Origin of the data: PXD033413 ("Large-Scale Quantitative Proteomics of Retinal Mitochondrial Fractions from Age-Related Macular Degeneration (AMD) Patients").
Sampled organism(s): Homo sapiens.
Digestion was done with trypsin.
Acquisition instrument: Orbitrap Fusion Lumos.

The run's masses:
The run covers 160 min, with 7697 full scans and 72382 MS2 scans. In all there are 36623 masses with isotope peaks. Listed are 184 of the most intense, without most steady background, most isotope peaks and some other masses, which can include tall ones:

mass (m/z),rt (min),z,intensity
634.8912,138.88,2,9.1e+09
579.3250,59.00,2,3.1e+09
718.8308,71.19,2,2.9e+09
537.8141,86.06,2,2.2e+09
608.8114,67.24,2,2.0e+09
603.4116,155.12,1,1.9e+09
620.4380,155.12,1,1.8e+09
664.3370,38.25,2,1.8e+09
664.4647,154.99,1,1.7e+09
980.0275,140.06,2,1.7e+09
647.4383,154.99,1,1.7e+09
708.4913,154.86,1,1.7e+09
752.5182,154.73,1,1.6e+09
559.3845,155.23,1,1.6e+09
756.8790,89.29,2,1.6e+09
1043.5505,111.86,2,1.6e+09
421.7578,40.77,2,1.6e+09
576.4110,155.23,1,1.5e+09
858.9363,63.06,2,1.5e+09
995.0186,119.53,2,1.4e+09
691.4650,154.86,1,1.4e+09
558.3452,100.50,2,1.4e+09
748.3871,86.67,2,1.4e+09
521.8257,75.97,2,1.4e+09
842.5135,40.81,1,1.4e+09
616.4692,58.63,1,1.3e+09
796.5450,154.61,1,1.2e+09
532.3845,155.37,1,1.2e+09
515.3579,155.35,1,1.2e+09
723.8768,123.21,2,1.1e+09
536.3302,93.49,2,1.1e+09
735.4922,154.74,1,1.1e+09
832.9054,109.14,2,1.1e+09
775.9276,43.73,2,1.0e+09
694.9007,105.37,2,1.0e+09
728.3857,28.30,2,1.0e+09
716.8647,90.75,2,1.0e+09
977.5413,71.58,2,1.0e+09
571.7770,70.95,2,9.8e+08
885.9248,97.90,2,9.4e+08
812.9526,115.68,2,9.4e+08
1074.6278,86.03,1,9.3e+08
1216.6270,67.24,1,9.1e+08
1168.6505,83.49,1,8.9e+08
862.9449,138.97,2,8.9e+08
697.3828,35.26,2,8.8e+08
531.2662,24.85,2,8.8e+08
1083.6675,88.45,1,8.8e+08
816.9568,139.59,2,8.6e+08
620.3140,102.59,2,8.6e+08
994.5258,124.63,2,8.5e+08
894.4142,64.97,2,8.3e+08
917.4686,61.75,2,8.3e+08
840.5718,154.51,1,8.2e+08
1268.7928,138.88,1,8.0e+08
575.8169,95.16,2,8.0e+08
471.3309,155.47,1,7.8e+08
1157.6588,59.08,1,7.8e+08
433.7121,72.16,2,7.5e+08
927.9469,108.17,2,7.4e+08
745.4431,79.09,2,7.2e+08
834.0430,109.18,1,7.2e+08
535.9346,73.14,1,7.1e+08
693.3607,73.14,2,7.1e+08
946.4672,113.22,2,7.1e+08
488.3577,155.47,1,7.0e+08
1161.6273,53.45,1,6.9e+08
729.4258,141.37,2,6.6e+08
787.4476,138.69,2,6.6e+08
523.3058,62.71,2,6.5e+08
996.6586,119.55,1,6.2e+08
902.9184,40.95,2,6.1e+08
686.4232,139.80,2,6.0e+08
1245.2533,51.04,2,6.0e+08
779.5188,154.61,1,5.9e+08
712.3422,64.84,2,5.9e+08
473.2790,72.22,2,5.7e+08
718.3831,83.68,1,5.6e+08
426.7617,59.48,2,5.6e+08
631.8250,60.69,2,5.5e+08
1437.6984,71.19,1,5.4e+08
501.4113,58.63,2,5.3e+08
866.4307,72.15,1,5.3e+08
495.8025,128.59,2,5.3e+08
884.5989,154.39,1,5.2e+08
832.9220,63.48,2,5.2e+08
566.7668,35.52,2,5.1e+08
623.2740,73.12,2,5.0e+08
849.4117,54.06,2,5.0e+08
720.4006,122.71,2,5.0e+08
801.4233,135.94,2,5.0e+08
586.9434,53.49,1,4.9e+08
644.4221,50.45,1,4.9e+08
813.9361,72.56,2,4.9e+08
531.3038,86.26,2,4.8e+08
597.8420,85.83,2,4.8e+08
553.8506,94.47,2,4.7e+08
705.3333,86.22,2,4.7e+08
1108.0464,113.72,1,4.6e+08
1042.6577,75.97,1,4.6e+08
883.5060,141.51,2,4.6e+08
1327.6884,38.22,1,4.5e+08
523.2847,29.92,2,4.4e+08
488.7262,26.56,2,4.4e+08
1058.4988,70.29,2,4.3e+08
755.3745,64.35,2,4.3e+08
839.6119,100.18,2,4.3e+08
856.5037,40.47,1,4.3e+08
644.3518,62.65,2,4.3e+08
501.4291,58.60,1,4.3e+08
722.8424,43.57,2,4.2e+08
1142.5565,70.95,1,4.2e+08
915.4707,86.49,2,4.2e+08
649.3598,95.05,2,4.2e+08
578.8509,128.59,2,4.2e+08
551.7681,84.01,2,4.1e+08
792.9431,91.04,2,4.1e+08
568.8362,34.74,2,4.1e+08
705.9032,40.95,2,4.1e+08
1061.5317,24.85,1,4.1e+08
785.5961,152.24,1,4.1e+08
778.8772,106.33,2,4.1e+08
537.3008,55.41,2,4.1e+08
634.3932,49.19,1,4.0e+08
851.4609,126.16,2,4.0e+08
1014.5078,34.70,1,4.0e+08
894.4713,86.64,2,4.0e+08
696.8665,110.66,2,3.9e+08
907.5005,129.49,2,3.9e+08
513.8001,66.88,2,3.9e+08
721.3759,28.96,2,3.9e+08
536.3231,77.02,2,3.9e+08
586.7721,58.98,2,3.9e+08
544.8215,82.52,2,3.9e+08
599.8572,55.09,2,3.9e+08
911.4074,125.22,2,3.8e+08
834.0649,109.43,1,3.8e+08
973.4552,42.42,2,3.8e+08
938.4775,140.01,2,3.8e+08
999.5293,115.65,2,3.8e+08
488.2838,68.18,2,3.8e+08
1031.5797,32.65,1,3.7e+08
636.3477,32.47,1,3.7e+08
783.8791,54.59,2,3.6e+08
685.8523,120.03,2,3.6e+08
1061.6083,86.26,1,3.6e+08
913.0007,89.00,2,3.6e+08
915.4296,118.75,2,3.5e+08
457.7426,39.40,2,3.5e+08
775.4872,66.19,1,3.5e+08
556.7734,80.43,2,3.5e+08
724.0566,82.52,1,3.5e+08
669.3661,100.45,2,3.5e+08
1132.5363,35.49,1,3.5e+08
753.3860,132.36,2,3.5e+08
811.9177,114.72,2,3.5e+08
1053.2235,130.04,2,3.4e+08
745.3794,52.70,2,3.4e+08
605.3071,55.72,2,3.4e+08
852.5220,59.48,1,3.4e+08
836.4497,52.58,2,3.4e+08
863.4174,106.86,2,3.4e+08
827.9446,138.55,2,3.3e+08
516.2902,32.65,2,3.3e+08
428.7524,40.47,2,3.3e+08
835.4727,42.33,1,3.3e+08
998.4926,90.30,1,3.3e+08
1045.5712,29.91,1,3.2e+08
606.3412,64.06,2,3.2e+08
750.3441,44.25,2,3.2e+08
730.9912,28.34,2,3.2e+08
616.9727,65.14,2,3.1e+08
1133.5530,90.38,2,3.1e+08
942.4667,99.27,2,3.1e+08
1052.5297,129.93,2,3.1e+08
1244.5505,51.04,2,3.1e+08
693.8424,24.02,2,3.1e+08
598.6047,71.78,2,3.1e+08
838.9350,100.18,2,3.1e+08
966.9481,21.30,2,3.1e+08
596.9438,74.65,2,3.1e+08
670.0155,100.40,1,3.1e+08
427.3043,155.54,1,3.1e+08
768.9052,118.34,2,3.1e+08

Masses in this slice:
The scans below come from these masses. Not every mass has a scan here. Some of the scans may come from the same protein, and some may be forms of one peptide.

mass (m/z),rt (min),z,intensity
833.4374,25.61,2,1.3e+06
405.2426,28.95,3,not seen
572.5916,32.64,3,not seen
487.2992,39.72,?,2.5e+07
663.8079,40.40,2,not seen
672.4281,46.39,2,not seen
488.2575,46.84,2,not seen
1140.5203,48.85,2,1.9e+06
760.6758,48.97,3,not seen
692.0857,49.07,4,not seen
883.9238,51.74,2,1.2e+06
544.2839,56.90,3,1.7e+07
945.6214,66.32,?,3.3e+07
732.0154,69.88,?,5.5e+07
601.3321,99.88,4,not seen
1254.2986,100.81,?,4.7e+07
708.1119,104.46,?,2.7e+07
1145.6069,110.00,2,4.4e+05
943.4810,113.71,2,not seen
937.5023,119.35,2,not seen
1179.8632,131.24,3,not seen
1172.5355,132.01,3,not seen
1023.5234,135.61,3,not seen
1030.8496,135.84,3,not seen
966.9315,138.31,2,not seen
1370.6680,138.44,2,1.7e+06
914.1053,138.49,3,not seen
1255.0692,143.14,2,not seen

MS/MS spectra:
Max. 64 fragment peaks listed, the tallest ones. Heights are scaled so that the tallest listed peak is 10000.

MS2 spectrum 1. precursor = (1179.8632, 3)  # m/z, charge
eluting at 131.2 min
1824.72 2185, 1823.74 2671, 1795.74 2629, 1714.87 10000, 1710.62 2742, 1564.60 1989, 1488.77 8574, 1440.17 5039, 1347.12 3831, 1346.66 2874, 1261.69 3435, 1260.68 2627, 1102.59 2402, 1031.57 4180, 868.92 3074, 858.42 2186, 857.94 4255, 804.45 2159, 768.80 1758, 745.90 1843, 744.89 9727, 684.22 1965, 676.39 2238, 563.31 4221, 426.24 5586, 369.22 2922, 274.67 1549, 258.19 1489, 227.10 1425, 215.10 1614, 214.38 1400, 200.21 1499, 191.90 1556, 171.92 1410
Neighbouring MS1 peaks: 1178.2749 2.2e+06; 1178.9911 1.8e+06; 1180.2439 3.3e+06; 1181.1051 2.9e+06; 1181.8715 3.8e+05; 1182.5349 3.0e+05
Best match: VDSDDQWGEYSC(cam)VFLPEPMGTANIQLHGPPR + a sodium ion in place of a proton (+21.982 Da) (site open), probability 40%
From: Basigin (BSG, P35613), if the peptide is right
Annotation: b2 (215.10); int(PE) (227.10); y3 (369.22); y4 (426.24); y5 (563.31); y6 (676.39); y14++ (744.89); y7 (804.45); y16++ (857.94); y9 (1031.57); y10 (1102.59); y12 (1260.68); y12 isotope (1261.69); y24++ (1346.66); y14 (1488.77); b14 (1710.62); y16 (1714.87); b15 (1823.74)

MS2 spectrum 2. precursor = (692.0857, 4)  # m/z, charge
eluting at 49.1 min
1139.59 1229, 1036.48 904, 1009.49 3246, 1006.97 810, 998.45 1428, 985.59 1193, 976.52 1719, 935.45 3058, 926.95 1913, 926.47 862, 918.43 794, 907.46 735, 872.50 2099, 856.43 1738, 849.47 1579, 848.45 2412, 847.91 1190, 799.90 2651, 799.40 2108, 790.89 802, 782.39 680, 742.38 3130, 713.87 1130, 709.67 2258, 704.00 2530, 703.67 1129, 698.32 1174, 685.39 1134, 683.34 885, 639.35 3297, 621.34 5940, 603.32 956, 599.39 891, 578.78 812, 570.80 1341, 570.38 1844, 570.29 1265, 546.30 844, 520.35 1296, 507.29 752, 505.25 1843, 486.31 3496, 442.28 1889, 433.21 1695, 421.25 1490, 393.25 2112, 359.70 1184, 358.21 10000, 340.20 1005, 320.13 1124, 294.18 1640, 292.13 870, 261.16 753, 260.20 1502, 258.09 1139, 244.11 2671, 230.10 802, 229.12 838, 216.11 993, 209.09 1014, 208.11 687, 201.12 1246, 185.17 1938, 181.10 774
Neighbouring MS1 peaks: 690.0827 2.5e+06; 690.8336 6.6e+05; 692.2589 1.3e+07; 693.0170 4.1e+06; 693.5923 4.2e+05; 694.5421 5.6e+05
Best match: QPIVSNPC(cam)GTNNGGC(cam)SHLC(cam)LIKPGGK, probability 90%
From: Low-density lipoprotein receptor-related protein 2 (LRP2, P98164)
Annotation: b2-H2O (208.11); b2-NH3 (209.09); int(PC(cam)-CO) (230.10); int(PC(cam)) (258.09); y3 (261.16); y4-H2O (340.20); y4 (358.21); b4-NH3 (421.25); y5 (486.31); b5-H2O (507.29); y6 (599.39); b6-H2O (621.34); b6 (639.35); y20+++ (709.67); y13++ (713.87); y14++ (742.38); y15-NH3++ (790.89); y15++ (799.40); y15++ isotope (799.90); y16-NH3++ (847.91); y16++ (856.43); y8 (872.50); y18-H2O++ (926.47); y18-NH3++ (926.95); y18++ (935.45); y9 (985.59); y19-NH3++ (1006.97); b10-H2O (1036.48)

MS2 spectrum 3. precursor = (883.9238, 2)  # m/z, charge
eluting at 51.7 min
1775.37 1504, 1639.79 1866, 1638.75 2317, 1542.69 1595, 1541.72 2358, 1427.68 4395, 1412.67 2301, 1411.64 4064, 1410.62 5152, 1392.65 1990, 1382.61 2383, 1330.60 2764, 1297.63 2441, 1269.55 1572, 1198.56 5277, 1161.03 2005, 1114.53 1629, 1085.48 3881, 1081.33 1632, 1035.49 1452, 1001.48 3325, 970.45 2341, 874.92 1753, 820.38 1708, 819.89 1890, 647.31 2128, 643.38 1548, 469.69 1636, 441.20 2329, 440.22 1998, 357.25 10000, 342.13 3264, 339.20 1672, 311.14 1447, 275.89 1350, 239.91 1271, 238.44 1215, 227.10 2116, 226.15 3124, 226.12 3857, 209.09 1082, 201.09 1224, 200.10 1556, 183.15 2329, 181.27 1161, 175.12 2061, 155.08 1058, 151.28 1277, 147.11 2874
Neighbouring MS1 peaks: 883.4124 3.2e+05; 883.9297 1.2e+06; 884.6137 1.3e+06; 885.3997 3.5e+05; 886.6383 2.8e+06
Best match: KPEDVLDD(-h2o)DDAGSAPLK, probability 30%; or KPEDVLDDD(-h2o)DAGSAPLK, probability 30%; or KPEDVLDDDD(-h2o)AGSAPLK, probability 30%
Too few site-determining ions to place the modification firmly.
From: Basigin (BSG, P35613)
Annotation under the best match: y1 (147.11); int(PE-H2O) (209.09); b2 (226.15); int(PE) (227.10); int(PED) (342.13); y3 (357.25); int(PEDV) (441.20); y7 (643.38); y16++ (819.89); precursor-H2O++ (874.92); y10 (970.45); y11 (1085.48); y12 (1198.56); y13 (1297.63); a14 (1382.61); b14 (1410.62); y14 (1412.67); y15 (1541.72); y16 (1638.75)

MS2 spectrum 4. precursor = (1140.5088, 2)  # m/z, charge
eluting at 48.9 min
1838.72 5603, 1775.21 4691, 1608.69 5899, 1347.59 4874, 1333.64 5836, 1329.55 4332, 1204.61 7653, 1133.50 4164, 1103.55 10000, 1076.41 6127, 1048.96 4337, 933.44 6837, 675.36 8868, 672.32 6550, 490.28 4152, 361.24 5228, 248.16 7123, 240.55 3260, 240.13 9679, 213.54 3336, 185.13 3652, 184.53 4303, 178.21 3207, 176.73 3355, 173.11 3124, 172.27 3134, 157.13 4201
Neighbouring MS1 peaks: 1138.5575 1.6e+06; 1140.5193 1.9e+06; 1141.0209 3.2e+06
Best match: AIEKDDC(cam)DETGIEEANELTK, probability 99%
From: Adenylate cyclase type 9 (ADCY9, O60503)
Annotation: a2 (157.13); b2 (185.13); y2 (248.16); y3 (361.24); y4 (490.28); b6 (672.32); y6 (675.36); y8 (933.44); b9 (1076.41); y10 (1103.55); y11 (1204.61); b12-H2O (1329.55); y12 (1333.64); b12 (1347.59); y14 (1608.69); y16 (1838.72)

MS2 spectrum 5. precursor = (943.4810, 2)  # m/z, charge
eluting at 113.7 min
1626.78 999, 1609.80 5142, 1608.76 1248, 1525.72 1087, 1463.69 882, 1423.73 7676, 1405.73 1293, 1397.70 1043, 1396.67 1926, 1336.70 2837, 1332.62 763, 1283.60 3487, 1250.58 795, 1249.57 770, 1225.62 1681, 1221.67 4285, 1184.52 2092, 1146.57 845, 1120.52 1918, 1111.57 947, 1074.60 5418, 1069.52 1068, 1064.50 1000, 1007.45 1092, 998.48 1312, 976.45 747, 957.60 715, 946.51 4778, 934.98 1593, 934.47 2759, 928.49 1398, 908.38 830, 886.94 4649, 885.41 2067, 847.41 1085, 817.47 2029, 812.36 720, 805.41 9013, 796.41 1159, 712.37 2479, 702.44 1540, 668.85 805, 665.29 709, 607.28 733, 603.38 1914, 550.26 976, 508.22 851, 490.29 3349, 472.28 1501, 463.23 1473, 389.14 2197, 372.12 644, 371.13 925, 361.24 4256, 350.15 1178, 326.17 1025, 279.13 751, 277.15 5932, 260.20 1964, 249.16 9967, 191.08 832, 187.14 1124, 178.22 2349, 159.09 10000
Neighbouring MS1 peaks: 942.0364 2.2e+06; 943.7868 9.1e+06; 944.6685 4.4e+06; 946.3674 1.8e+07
Best match: IYWSDFKEDVIETIK, probability 99%
From: Low-density lipoprotein receptor-related protein 2 (LRP2, P98164)
Annotation: imm W (159.09); a2 (249.16); y2 (260.20); b2 (277.15); int(YW) (350.15); y3 (361.24); int(WSD-H2O) (371.13); int(WSD) (389.14); b3 (463.23); y4-H2O (472.28); y4 (490.29); b4 (550.26); y5 (603.38); b5 (665.29); y11++ (668.85); y6 (702.44); y12++ (712.37); y13-H2O++ (796.41); y13++ (805.41); b6 (812.36); y7 (817.47); y14++ (886.94); y8-H2O (928.49); precursor-H2O++ (934.47); y8 (946.51); y9 (1074.60); b9 (1184.52); y10 (1221.67); b10 (1283.60); y11 (1336.70); b11 (1396.67); y12-H2O (1405.73); y12 (1423.73); b12 (1525.72); b13-H2O (1608.76); y13 (1609.80); b13 (1626.78)

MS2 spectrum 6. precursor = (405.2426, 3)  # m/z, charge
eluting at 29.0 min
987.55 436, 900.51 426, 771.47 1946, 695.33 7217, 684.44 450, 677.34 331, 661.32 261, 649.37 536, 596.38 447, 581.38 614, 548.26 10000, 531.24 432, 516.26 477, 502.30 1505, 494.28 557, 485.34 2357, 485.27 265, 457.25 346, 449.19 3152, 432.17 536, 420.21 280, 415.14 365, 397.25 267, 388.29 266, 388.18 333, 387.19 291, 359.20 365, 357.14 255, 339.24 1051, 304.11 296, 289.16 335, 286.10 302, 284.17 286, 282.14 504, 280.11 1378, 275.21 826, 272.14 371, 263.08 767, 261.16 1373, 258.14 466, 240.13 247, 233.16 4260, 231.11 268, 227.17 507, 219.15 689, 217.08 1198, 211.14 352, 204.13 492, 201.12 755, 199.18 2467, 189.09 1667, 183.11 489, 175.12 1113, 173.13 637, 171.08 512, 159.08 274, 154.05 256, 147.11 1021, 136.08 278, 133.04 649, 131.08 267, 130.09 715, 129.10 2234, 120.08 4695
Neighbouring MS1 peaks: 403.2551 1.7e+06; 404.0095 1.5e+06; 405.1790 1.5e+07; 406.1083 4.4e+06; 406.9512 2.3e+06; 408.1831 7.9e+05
Best match: LLSESAQPLKK, probability 99%
From: Thioredoxin-related transmembrane protein 1 (TMX1, Q9H3N1)
Annotation: y1-H2O (129.10); y1-NH3 (130.09); y1 (147.11); a2 (199.18); b2 (227.17); y2 (275.21); y3 (388.29); y9-H2O++ (485.27); y4 (485.34); y9++ (494.28); y5-NH3 (596.38); y6 (684.44); y7 (771.47); y8 (900.51); y9 (987.55)

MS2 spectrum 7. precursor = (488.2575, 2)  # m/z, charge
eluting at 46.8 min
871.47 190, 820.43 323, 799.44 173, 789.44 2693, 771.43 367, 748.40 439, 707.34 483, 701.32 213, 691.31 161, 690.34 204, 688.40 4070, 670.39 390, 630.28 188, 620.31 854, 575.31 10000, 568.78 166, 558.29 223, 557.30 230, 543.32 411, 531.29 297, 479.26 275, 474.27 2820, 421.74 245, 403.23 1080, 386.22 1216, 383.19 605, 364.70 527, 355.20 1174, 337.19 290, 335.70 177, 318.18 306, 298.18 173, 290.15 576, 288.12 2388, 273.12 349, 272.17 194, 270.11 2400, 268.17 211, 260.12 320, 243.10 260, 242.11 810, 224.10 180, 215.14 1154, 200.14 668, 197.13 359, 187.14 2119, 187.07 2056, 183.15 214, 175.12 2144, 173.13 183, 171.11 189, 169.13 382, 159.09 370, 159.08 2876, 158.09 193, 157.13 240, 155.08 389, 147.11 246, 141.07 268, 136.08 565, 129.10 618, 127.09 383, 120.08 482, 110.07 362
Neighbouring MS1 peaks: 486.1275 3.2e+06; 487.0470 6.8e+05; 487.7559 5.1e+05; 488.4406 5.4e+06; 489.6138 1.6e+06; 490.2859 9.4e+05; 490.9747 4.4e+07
Best match: DATLTALDR, probability 99%
From: Trifunctional enzyme subunit alpha, mitochondrial (HADHA, P40939)
Annotation: y1-NH3 (158.09); a2 (159.08); y1 (175.12); b2 (187.07); int(TL-CO) (187.14); int(TL-H2O) (197.13); int(TL) (215.14); a3 (260.12); b3-H2O (270.11); y2-NH3 (273.12); b3 (288.12); y2 (290.15); y6-H2O++ (335.70); b4-H2O (383.19); y7-H2O++ (386.22); y3 (403.23); y8-H2O++ (421.74); y4 (474.27); precursor-H2O++ (479.26); y5-NH3 (558.29); y5 (575.31); y6-H2O (670.39); y6 (688.40); y7-H2O (771.43); y7 (789.44)

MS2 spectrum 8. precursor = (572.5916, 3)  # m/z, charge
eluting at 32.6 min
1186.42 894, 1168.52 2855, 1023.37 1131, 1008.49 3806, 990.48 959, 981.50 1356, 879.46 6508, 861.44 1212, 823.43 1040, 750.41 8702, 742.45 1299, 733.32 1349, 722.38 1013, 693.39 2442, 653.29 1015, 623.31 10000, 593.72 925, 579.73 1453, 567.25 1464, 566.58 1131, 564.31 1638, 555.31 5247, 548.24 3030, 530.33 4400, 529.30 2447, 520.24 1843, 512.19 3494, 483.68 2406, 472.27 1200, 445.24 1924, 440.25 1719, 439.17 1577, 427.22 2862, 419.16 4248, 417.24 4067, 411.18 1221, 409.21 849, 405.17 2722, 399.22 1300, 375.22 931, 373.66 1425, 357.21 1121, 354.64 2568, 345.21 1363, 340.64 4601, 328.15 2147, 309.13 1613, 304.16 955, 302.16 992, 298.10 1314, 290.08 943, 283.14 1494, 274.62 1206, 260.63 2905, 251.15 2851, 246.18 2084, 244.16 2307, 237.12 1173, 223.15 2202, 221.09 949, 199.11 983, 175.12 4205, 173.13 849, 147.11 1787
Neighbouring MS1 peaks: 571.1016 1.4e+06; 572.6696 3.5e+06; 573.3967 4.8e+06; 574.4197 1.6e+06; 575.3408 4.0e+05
Best match: HLC(cam)HC(cam)EEGYILER, probability 99%
From: Low-density lipoprotein receptor-related protein 2 (LRP2, P98164)
Annotation: y1 (175.12); int(GY) (221.09); a2 (223.15); b2 (251.15); b4++ (274.62); int(C(cam)E) (290.08); int(C(cam)H) (298.10); y2 (304.16); b5++ (354.64); b3 (411.18); y3 (417.24); b6++ (419.16); b7++ (483.68); b8++ (512.19); a4 (520.24); y4 (530.33); b4 (548.24); precursor-H2O+++ (566.58); b9++ (593.72); y10++ (653.29); y5 (693.39); y6 (750.41); y7-H2O (861.44); y7 (879.46); y8-H2O (990.48); y8 (1008.49); b8 (1023.37); y9 (1168.52)

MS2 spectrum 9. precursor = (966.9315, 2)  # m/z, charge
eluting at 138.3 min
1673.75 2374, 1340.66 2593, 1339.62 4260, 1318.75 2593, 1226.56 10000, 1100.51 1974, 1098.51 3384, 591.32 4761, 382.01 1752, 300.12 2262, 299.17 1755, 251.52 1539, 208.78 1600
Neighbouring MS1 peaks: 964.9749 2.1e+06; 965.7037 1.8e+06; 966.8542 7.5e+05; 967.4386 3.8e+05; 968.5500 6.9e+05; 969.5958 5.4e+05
Best match: YPDSMLGAMFGGDFPTAR, probability 60%
From: BTB/POZ domain-containing protein KCTD6 (KCTD6, Q8NC69), if the peptide is right
Annotation: int(PDS) (300.12); y5 (591.32); y10 (1098.51); y12 (1226.56); y13 (1339.62)

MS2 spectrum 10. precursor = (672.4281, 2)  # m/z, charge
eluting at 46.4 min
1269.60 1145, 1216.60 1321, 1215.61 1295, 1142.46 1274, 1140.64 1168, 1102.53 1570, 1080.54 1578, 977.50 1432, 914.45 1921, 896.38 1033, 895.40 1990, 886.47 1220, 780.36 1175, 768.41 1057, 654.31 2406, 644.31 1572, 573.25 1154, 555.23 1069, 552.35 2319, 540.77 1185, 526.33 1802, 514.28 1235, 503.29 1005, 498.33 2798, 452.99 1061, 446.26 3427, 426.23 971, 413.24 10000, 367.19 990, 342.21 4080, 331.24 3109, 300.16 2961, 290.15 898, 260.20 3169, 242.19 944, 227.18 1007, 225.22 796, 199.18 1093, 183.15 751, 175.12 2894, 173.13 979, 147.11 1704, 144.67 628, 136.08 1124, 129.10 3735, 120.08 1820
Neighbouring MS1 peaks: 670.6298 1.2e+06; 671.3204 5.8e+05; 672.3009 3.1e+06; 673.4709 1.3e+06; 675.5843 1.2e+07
Best match: VAELVRFLLRK, probability 85%
From: Melanoma-associated antigen 8 (MAGEA8, P43361)
Annotation: imm F (120.08); y1-H2O (129.10); y1 (147.11); b3 (300.16); b4 (413.24)

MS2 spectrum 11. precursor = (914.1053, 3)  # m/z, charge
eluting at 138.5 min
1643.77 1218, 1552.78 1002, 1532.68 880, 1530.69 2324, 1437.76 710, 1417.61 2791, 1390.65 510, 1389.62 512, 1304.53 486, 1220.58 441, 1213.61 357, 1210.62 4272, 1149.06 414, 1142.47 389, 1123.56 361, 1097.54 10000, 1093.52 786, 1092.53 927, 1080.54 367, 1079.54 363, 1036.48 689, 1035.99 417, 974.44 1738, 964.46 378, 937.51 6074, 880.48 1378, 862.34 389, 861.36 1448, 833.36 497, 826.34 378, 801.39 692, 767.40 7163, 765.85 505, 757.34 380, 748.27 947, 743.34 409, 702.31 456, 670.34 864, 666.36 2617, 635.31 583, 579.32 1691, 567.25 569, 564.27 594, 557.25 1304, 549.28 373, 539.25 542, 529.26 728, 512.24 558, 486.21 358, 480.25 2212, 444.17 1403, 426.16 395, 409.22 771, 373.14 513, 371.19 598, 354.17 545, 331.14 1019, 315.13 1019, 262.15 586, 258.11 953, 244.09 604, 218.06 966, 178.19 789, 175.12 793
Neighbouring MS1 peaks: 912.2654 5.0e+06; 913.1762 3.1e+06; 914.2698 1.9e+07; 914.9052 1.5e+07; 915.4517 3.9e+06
Best match: ADQELLMYSHDNIIC(cam)GITSVAFSR, probability 99%
From: Guanine nucleotide-binding protein G(I)/G(S)/G(T) subunit beta-2 (GNB2, P62879)
Annotation: y1 (175.12); int(C(cam)G) (218.06); int(DQ) (244.09); int(QE) (258.11); y2 (262.15); b3 (315.13); int(IC(cam)G) (331.14); int(QEL) (371.19); int(DQE) (373.14); y3 (409.22); b4-H2O (426.16); b4 (444.17); y4 (480.25); a5 (529.26); b5-H2O (539.25); y10++ (549.28); b5 (557.25); y5 (579.32); y6 (666.36); b6 (670.34); b13-NH3++ (757.34); b13++ (765.85); y7 (767.40); b7 (801.39); y8 (880.48); y9 (937.51); y18++ (1035.99); y10-H2O (1079.54); y10-H2O isotope (1080.54); y19++ (1092.53); y10 (1097.54); y20++ (1149.06); y11 (1210.62); y21++ (1213.61); b12 (1417.61); y13 (1437.76); b13 (1530.69); y14 (1552.78); b14 (1643.77)

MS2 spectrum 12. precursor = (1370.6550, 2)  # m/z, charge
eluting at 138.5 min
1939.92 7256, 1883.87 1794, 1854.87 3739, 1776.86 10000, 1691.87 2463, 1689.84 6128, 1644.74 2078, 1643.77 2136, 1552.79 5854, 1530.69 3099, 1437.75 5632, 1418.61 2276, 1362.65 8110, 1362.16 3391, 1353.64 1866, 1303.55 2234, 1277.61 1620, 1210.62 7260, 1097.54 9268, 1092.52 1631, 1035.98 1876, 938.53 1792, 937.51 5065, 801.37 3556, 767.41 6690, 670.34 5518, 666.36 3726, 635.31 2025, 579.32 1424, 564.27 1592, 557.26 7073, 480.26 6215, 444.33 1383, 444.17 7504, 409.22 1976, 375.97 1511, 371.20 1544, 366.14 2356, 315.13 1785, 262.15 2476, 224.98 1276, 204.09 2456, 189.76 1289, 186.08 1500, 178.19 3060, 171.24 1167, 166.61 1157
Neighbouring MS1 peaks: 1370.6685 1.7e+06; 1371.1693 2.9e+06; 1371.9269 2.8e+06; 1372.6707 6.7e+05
The same neutral mass as scan 11, at another charge and at about the same time. Recurring here: that scan's y7, y9, y10, y11, y13, y14, y18++ and y19++.
Best match: ADQELLMYSHDNIIC(cam)GITSVAFSR, probability 99%
From: Guanine nucleotide-binding protein G(I)/G(S)/G(T) subunit beta-2 (GNB2, P62879)
Annotation: y2 (262.15); b3 (315.13); y3 (409.22); b4 (444.17); y4 (480.26); b5 (557.26); y5 (579.32); y6 (666.36); b6 (670.34); y7 (767.41); b7 (801.37); y9 (937.51); y18++ (1035.98); y19++ (1092.52); y10 (1097.54); y11 (1210.62); y22++ (1277.61); b11 (1303.55); precursor-NH3++ (1362.16); y13 (1437.75); b13 (1530.69); y14 (1552.79); b14 (1643.77); y15 (1689.84); y16 (1776.86); y17 (1939.92)

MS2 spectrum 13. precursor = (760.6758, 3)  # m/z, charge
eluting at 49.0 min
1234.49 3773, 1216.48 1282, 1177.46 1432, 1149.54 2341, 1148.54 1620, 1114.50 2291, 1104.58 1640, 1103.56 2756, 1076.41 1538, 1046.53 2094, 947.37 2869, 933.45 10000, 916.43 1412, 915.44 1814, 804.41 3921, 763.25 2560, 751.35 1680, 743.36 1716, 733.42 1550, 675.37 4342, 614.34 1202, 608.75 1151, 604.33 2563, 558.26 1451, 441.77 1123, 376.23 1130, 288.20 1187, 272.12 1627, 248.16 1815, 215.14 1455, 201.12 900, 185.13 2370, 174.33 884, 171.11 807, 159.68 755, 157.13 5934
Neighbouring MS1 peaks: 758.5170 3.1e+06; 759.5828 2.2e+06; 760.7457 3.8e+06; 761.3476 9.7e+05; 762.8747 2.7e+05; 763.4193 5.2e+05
Same neutral mass as scan 4, in a different charge state and at about the same time. Recurring here: scan 4's b2, b9, y2, y6, y8 and y10.
Best match: AIEKDDC(cam)DETGIEEANELTK, probability 99%
From: Adenylate cyclase type 9 (ADCY9, O60503)
Annotation: a2 (157.13); int(GI) (171.11); b2 (185.13); int(LT) (215.14); y2 (248.16); y5 (604.33); y6 (675.37); y7 (804.41); y8-H2O (915.44); y8-NH3 (916.43); y8 (933.45); b8 (947.37); y9 (1046.53); b9 (1076.41); y10 (1103.56); b10 (1177.46); b11-H2O (1216.48); b11 (1234.49)

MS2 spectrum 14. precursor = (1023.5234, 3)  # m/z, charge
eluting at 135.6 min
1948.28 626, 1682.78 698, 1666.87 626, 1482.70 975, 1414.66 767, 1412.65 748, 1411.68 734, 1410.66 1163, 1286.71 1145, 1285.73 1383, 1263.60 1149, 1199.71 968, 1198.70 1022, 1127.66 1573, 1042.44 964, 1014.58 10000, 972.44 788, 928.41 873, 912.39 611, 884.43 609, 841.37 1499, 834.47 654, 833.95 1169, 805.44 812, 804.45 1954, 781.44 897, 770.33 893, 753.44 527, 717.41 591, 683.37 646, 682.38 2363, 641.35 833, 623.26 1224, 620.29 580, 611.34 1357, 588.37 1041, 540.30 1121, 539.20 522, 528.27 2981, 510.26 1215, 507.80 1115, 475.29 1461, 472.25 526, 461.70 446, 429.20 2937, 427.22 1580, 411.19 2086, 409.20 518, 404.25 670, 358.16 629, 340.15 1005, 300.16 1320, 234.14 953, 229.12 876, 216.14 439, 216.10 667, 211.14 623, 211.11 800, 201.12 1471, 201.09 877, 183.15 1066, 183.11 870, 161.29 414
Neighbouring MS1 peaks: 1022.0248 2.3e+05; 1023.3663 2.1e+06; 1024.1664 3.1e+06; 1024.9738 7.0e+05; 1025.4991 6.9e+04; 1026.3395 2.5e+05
Best match: EVEAVIPDHC(cam)IFASNTSALPISEIAAVSK, probability 99%
From: Trifunctional enzyme subunit alpha, mitochondrial (HADHA, P40939)
Annotation: int(IP-CO) (183.15); int(EA) (201.09); a2 (201.12); b2-H2O (211.11); int(IP) (211.14); int(NT) (216.10); y2-H2O (216.14); b2 (229.12); y2 (234.14); int(VEA) (300.16); b3-H2O (340.15); b3 (358.16); y4 (404.25); b4-H2O (411.19); int(PISE) (427.22); b4 (429.20); y5 (475.29); y10++ (507.80); b5-H2O (510.26); b5 (528.27); int(PISEI) (540.30); y6 (588.37); int(PISEIA) (611.34); int(PDHC(cam)I) (623.26); b6 (641.35); y7 (717.41); int(PDHC(cam)IF) (770.33); y8 (804.45); y10 (1014.58); y11 (1127.66); y12 (1198.70); b11 (1263.60); y13 (1285.73); b12 (1410.66); b15 (1682.78)

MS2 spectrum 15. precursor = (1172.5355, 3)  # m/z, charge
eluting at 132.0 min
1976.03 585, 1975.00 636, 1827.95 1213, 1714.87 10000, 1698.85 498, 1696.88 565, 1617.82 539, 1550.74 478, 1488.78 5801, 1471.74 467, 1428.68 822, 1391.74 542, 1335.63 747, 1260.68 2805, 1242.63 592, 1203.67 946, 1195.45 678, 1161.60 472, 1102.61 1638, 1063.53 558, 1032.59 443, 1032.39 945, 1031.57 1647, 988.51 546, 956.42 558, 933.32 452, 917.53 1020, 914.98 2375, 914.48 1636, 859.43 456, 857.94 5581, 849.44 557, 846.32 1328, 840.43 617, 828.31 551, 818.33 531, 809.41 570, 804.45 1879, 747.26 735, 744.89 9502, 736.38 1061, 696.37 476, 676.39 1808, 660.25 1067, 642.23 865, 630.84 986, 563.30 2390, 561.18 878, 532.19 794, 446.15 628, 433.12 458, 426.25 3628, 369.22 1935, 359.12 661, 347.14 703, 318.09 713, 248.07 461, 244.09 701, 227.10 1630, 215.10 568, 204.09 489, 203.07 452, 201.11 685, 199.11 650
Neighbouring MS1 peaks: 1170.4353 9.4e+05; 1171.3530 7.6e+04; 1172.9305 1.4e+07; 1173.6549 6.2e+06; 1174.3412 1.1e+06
Best match: VDSDDQWGEYSC(cam)VFLPEPMGTANIQLHGPPR, probability 99%
From: Basigin (BSG, P35613)
Annotation: int(PE-CO) (199.11); int(DS) (203.07); b2 (215.10); int(PE) (227.10); int(DQ) (244.09); int(SC(cam)) (248.07); int(DSD) (318.09); int(SC(cam)V) (347.14); int(DDQ) (359.12); y3 (369.22); y4 (426.25); int(DSDD) (433.12); int(SDDQ) (446.15); b5 (532.19); y5 (563.30); y12++ (630.84); b6-H2O (642.23); b6 (660.25); y6 (676.39); y13++ (696.37); y14-NH3++ (736.38); y14++ (744.89); y7 (804.45); y15++ (809.41); a7 (818.33); b7-H2O (828.31); b7 (846.32); y16++ (857.94); y17++ (914.48); y17++ isotope (914.98); y8 (917.53); y9 (1031.57); b9 (1032.39); y10 (1102.61); b10 (1195.45); y11 (1203.67); y22++ (1242.63); y12 (1260.68); y24++ (1335.63); y13 (1391.74); y25++ (1428.68); y14-NH3 (1471.74); y14 (1488.78); y15 (1617.82); y16-H2O (1696.88); y16 (1714.87); y17 (1827.95); y18 (1975.00)

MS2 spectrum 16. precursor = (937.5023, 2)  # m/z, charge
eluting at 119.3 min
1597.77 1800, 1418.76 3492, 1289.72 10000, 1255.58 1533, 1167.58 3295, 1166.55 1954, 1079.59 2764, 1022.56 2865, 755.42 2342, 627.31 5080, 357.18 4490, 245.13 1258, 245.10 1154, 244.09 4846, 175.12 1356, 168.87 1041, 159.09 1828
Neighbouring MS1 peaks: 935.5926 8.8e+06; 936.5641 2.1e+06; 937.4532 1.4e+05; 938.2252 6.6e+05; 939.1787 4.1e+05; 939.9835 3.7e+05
Best match: DQLVEPLGPGLKPPEER, probability 99%
From: Trifunctional enzyme subunit alpha, mitochondrial (HADHA, P40939)
Annotation: y1 (175.12); b2 (244.09); b3 (357.18); y5 (627.31); y6 (755.42); y9 (1022.56); y10 (1079.59); y12 (1289.72); y13 (1418.76)

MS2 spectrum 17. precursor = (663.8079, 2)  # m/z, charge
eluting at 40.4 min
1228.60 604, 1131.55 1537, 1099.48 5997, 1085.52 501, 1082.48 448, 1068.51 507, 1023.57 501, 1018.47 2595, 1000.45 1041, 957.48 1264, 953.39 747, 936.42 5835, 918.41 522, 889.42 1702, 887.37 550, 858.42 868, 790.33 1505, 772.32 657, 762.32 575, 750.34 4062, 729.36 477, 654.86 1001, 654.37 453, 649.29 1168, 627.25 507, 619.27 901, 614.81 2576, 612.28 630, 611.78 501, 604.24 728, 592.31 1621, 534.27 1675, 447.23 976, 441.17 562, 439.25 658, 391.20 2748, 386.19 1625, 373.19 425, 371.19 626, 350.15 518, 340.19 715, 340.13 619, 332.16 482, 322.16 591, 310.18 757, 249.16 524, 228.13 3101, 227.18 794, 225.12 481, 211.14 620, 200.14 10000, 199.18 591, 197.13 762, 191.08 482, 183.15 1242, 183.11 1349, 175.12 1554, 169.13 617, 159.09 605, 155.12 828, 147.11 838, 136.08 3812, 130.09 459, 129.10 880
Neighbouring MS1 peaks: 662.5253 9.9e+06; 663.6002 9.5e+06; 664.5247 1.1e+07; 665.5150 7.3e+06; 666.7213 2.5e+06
Best match: NLYWTDSHYK, probability 99%
From: Low-density lipoprotein receptor-related protein 2 (LRP2, P98164)
Annotation: y1-H2O (129.10); y1-NH3 (130.09); imm Y (136.08); y1 (147.11); imm W (159.09); a2 (200.14); b2 (228.13); y2 (310.18); int(YW-CO) (322.16); int(YW) (350.15); b3-H2O (373.19); b3 (391.20); int(TDSH) (441.17); y3 (447.23); y4 (534.27); y5 (649.29); y6 (750.34); y7-H2O (918.41); y7 (936.42); y8 (1099.48)

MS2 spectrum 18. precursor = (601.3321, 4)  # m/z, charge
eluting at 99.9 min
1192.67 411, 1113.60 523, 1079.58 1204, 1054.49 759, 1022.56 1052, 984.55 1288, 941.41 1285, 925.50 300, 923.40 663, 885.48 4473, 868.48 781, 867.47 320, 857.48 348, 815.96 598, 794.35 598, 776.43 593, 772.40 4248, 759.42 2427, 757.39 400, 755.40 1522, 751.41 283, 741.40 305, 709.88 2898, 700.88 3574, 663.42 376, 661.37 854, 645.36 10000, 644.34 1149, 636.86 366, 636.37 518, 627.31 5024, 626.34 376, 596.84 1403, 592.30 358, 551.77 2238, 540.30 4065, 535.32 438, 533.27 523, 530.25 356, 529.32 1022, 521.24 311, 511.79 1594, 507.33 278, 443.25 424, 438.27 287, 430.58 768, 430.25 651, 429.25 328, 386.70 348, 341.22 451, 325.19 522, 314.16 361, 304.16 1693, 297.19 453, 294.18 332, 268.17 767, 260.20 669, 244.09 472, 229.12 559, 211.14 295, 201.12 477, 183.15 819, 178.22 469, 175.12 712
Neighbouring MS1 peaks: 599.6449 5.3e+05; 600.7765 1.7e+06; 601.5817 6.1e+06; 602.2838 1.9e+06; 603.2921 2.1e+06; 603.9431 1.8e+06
Relative to scan 16, the neutral mass is about 528.31 Da heavier. Shared peaks include scan 16's y1, y5, y6, y9 and y10. Moved by the same mass: scan 16's b2 to 772.40 (b7 here), b3 to 885.48 (b8 here).
Best match: KMGLVDQLVEPLGPGLKPPEER, probability 99%
From: Trifunctional enzyme subunit alpha, mitochondrial (HADHA, P40939)
Annotation: y1 (175.12); int(PL-CO) (183.15); int(VE-CO) (201.12); int(PL) (211.14); int(VE) (229.12); int(DQ) (244.09); int(PLG) (268.17); y2 (304.16); y5++ (314.16); int(LGPG) (325.19); int(QLV) (341.22); b7++ (386.70); b4 (430.25); y12+++ (430.58); b8++ (443.25); y9++ (511.79); b5 (529.32); y4 (530.25); int(PLGPGL) (535.32); y10++ (540.30); y11++ (596.84); y5 (627.31); y12-H2O++ (636.37); b6 (644.34); y12++ (645.36); y13-H2O++ (700.88); y13++ (709.88); y6 (755.40); y14++ (759.42); b7 (772.40); y15++ (815.96); b8-H2O (867.47); y7 (868.48); b8 (885.48); y8 (925.50); b9 (984.55); y9 (1022.56); y10 (1079.58); b10 (1113.60); y11 (1192.67)

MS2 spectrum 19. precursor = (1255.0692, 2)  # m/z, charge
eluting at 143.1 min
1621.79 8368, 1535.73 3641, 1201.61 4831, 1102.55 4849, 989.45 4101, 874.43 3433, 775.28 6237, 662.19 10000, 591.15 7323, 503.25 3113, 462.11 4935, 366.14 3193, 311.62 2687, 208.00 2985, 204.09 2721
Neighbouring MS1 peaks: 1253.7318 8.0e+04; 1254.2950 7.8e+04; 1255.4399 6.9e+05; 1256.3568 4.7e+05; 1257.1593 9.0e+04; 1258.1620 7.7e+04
Best match: C(pyrocam)SC(cam)AEALLSGFEVIDGSQVSSGPR, probability 40%
From: Adenylate cyclase type 9 (ADCY9, O60503), if the peptide is right
Annotation: b4 (462.11); y5 (503.25); b5 (591.15); b6 (662.19); b7 (775.28); y9 (874.43); y10 (989.45); y11 (1102.55); y12 (1201.61); y16 (1621.79)

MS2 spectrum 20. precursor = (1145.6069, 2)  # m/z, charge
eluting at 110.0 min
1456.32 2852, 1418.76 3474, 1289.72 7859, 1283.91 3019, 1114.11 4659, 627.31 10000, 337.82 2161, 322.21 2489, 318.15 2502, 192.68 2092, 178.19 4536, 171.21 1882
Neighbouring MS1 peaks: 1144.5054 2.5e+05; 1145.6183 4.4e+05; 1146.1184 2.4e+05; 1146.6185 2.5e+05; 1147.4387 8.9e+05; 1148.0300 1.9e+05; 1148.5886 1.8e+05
Relative to scan 16, the neutral mass is about 416.21 Da heavier. Recurring here: that scan's y5, y12 and y13.
Best match: M(ox)GLVDQLVEPLGPGLKPPEER, probability 60%
From: Trifunctional enzyme subunit alpha, mitochondrial (HADHA, P40939), if the peptide is right
Annotation: b3 (318.15); y5 (627.31); y12 (1289.72); y13 (1418.76)

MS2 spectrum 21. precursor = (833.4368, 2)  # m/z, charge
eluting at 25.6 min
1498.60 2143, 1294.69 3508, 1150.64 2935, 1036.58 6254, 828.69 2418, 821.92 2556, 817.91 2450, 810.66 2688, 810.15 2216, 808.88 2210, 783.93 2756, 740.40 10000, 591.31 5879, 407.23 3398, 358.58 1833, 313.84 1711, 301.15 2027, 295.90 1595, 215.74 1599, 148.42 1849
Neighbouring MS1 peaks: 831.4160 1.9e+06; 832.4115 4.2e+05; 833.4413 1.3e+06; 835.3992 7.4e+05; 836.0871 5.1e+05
Best match: NSVAGSNPAKPGLGSPGR, probability 90%
From: Ankyrin repeat and LEM domain-containing protein 2 (ANKLE2, Q86XL3)
Annotation: b3 (301.15); y8 (740.40); y11 (1036.58); y12 (1150.64); y14 (1294.69)

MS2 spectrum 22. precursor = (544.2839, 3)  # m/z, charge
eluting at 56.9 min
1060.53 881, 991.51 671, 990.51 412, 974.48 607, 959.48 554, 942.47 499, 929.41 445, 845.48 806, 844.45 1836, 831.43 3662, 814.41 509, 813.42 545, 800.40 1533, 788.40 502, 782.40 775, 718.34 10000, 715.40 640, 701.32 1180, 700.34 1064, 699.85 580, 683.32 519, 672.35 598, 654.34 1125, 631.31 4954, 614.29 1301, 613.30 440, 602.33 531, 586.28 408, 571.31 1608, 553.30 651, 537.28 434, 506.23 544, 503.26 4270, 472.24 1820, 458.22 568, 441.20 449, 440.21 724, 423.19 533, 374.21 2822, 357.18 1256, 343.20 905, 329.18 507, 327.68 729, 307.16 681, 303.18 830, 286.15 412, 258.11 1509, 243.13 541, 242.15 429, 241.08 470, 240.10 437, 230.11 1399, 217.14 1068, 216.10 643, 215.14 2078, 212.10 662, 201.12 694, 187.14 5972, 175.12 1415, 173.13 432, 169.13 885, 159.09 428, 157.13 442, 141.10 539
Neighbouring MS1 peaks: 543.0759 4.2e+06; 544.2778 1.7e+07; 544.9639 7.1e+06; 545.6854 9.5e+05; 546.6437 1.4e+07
Best match: TLQEVTQLSQEAQR, probability 99%
From: Trifunctional enzyme subunit alpha, mitochondrial (HADHA, P40939)
Annotation: int(VT-CO) (173.13); y1 (175.12); a2 (187.14); int(VT) (201.12); int(TQ-H2O) (212.10); b2 (215.14); int(SQ) (216.10); int(TQ) (230.11); int(QE-H2O) (240.10); int(LQ) (242.15); int(QE) (258.11); y2-NH3 (286.15); y2 (303.18); y5-H2O++ (307.16); int(VTQ) (329.18); b3 (343.20); int(QEV) (357.18); y3 (374.21); int(QEVT) (458.22); b4 (472.24); y4 (503.26); b5-H2O (553.30); b5 (571.31); y5-H2O (613.30); y5-NH3 (614.29); y5 (631.31); b6-H2O (654.34); b6 (672.35); y12-H2O++ (699.85); y6-H2O (700.34); y6-NH3 (701.32); y6 (718.34); b7-H2O (782.40); y7-H2O (813.42); y7-NH3 (814.41); y7 (831.43); y8-NH3 (942.47); y8 (959.48); y9 (1060.53)

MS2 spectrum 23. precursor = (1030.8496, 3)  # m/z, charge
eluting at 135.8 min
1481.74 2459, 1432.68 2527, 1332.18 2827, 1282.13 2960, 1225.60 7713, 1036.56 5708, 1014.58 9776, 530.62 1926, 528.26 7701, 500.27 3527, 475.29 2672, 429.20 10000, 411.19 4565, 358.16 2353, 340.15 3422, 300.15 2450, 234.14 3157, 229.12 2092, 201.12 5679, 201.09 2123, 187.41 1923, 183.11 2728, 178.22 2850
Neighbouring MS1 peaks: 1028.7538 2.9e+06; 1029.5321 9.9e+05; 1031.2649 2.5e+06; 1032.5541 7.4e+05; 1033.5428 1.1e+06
Best match: EVEAVIPDHC(cam)IFASNTSALPISEIAAVSK + a sodium ion in place of a proton (+21.982 Da) (site open), probability 40%
From: Trifunctional enzyme subunit alpha, mitochondrial (HADHA, P40939), if the peptide is right
Annotation: int(EA) (201.09); a2 (201.12); b2 (229.12); y2 (234.14); int(VEA) (300.15); b3-H2O (340.15); b3 (358.16); b4-H2O (411.19); b4 (429.20); y5 (475.29); a5 (500.27); b5 (528.26); y10 (1036.56); y23++ (1225.60); y24++ (1282.13)

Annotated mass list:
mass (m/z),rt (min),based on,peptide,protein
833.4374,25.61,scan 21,NSVAGSNPAKPGLGSPGR,ANKLE2
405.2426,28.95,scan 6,LLSESAQPLKK,TMX1
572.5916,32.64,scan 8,HLC(cam)HC(cam)EEGYILER,LRP2
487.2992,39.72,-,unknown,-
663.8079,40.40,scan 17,NLYWTDSHYK,LRP2
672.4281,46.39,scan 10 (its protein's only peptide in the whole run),VAELVRFLLRK,MAGEA8 (rests on one peptide)
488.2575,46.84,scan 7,DATLTALDR,HADHA
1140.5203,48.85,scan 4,AIEKDDC(cam)DETGIEEANELTK,ADCY9
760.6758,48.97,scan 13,AIEKDDC(cam)DETGIEEANELTK,ADCY9
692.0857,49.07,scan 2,QPIVSNPC(cam)GTNNGGC(cam)SHLC(cam)LIKPGGK,LRP2
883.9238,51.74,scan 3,KPEDVLDD(-h2o)DDAGSAPLK (site uncertain),BSG
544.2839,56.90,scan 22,TLQEVTQLSQEAQR,HADHA
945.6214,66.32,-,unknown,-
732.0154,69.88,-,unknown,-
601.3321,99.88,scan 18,KMGLVDQLVEPLGPGLKPPEER,HADHA
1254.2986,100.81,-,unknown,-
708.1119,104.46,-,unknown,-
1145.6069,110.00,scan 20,M(ox)GLVDQLVEPLGPGLKPPEER (uncertain),"HADHA, if the peptide is right"
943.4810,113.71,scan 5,IYWSDFKEDVIETIK,LRP2
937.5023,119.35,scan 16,DQLVEPLGPGLKPPEER,HADHA
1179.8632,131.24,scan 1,VDSDDQWGEYSC(cam)VFLPEPMGTANIQLHGPPR + a sodium ion in place of a proton (+21.982 Da) (site open) (only a guess),"BSG, if the peptide is right"
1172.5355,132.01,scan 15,VDSDDQWGEYSC(cam)VFLPEPMGTANIQLHGPPR,BSG
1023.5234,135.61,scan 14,EVEAVIPDHC(cam)IFASNTSALPISEIAAVSK,HADHA
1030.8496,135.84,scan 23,"EVEAVIPDHC(cam)IFASNTSALPISEIAAVSK plus a sodium ion in place of a proton (+21.982 Da), site not determined (only a guess)","HADHA, if the peptide is right"
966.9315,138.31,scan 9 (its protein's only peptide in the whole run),YPDSMLGAMFGGDFPTAR (uncertain),"KCTD6, if the peptide is right (rests on one peptide)"
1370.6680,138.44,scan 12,ADQELLMYSHDNIIC(cam)GITSVAFSR,GNB2
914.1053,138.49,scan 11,ADQELLMYSHDNIIC(cam)GITSVAFSR,GNB2
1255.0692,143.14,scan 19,C(pyrocam)SC(cam)AEALLSGFEVIDGSQVSSGPR (only a guess),"ADCY9, if the peptide is right"

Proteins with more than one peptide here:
- Scans 2, 5, 8 and 17: 4 peptides of Low-density lipoprotein receptor-related protein 2 (LRP2, P98164). These scans cover residues 369-381, 797-806, 3462-3487 and 4244-4258 of its 4655 residues.
- Scans 3 and 15: 2 peptides of Basigin (BSG, P35613). These scans cover residues 192-222 and 350-366 of its 385 residues. Scan 1 may belong here too.
- Scans 7, 14, 16, 18 and 22: 5 peptides of Trifunctional enzyme subunit alpha, mitochondrial (HADHA, P40939). These scans cover residues 112-125, 214-235, 391-399 and 461-489 of its 763 residues. Scans 20 and 23 may belong here too.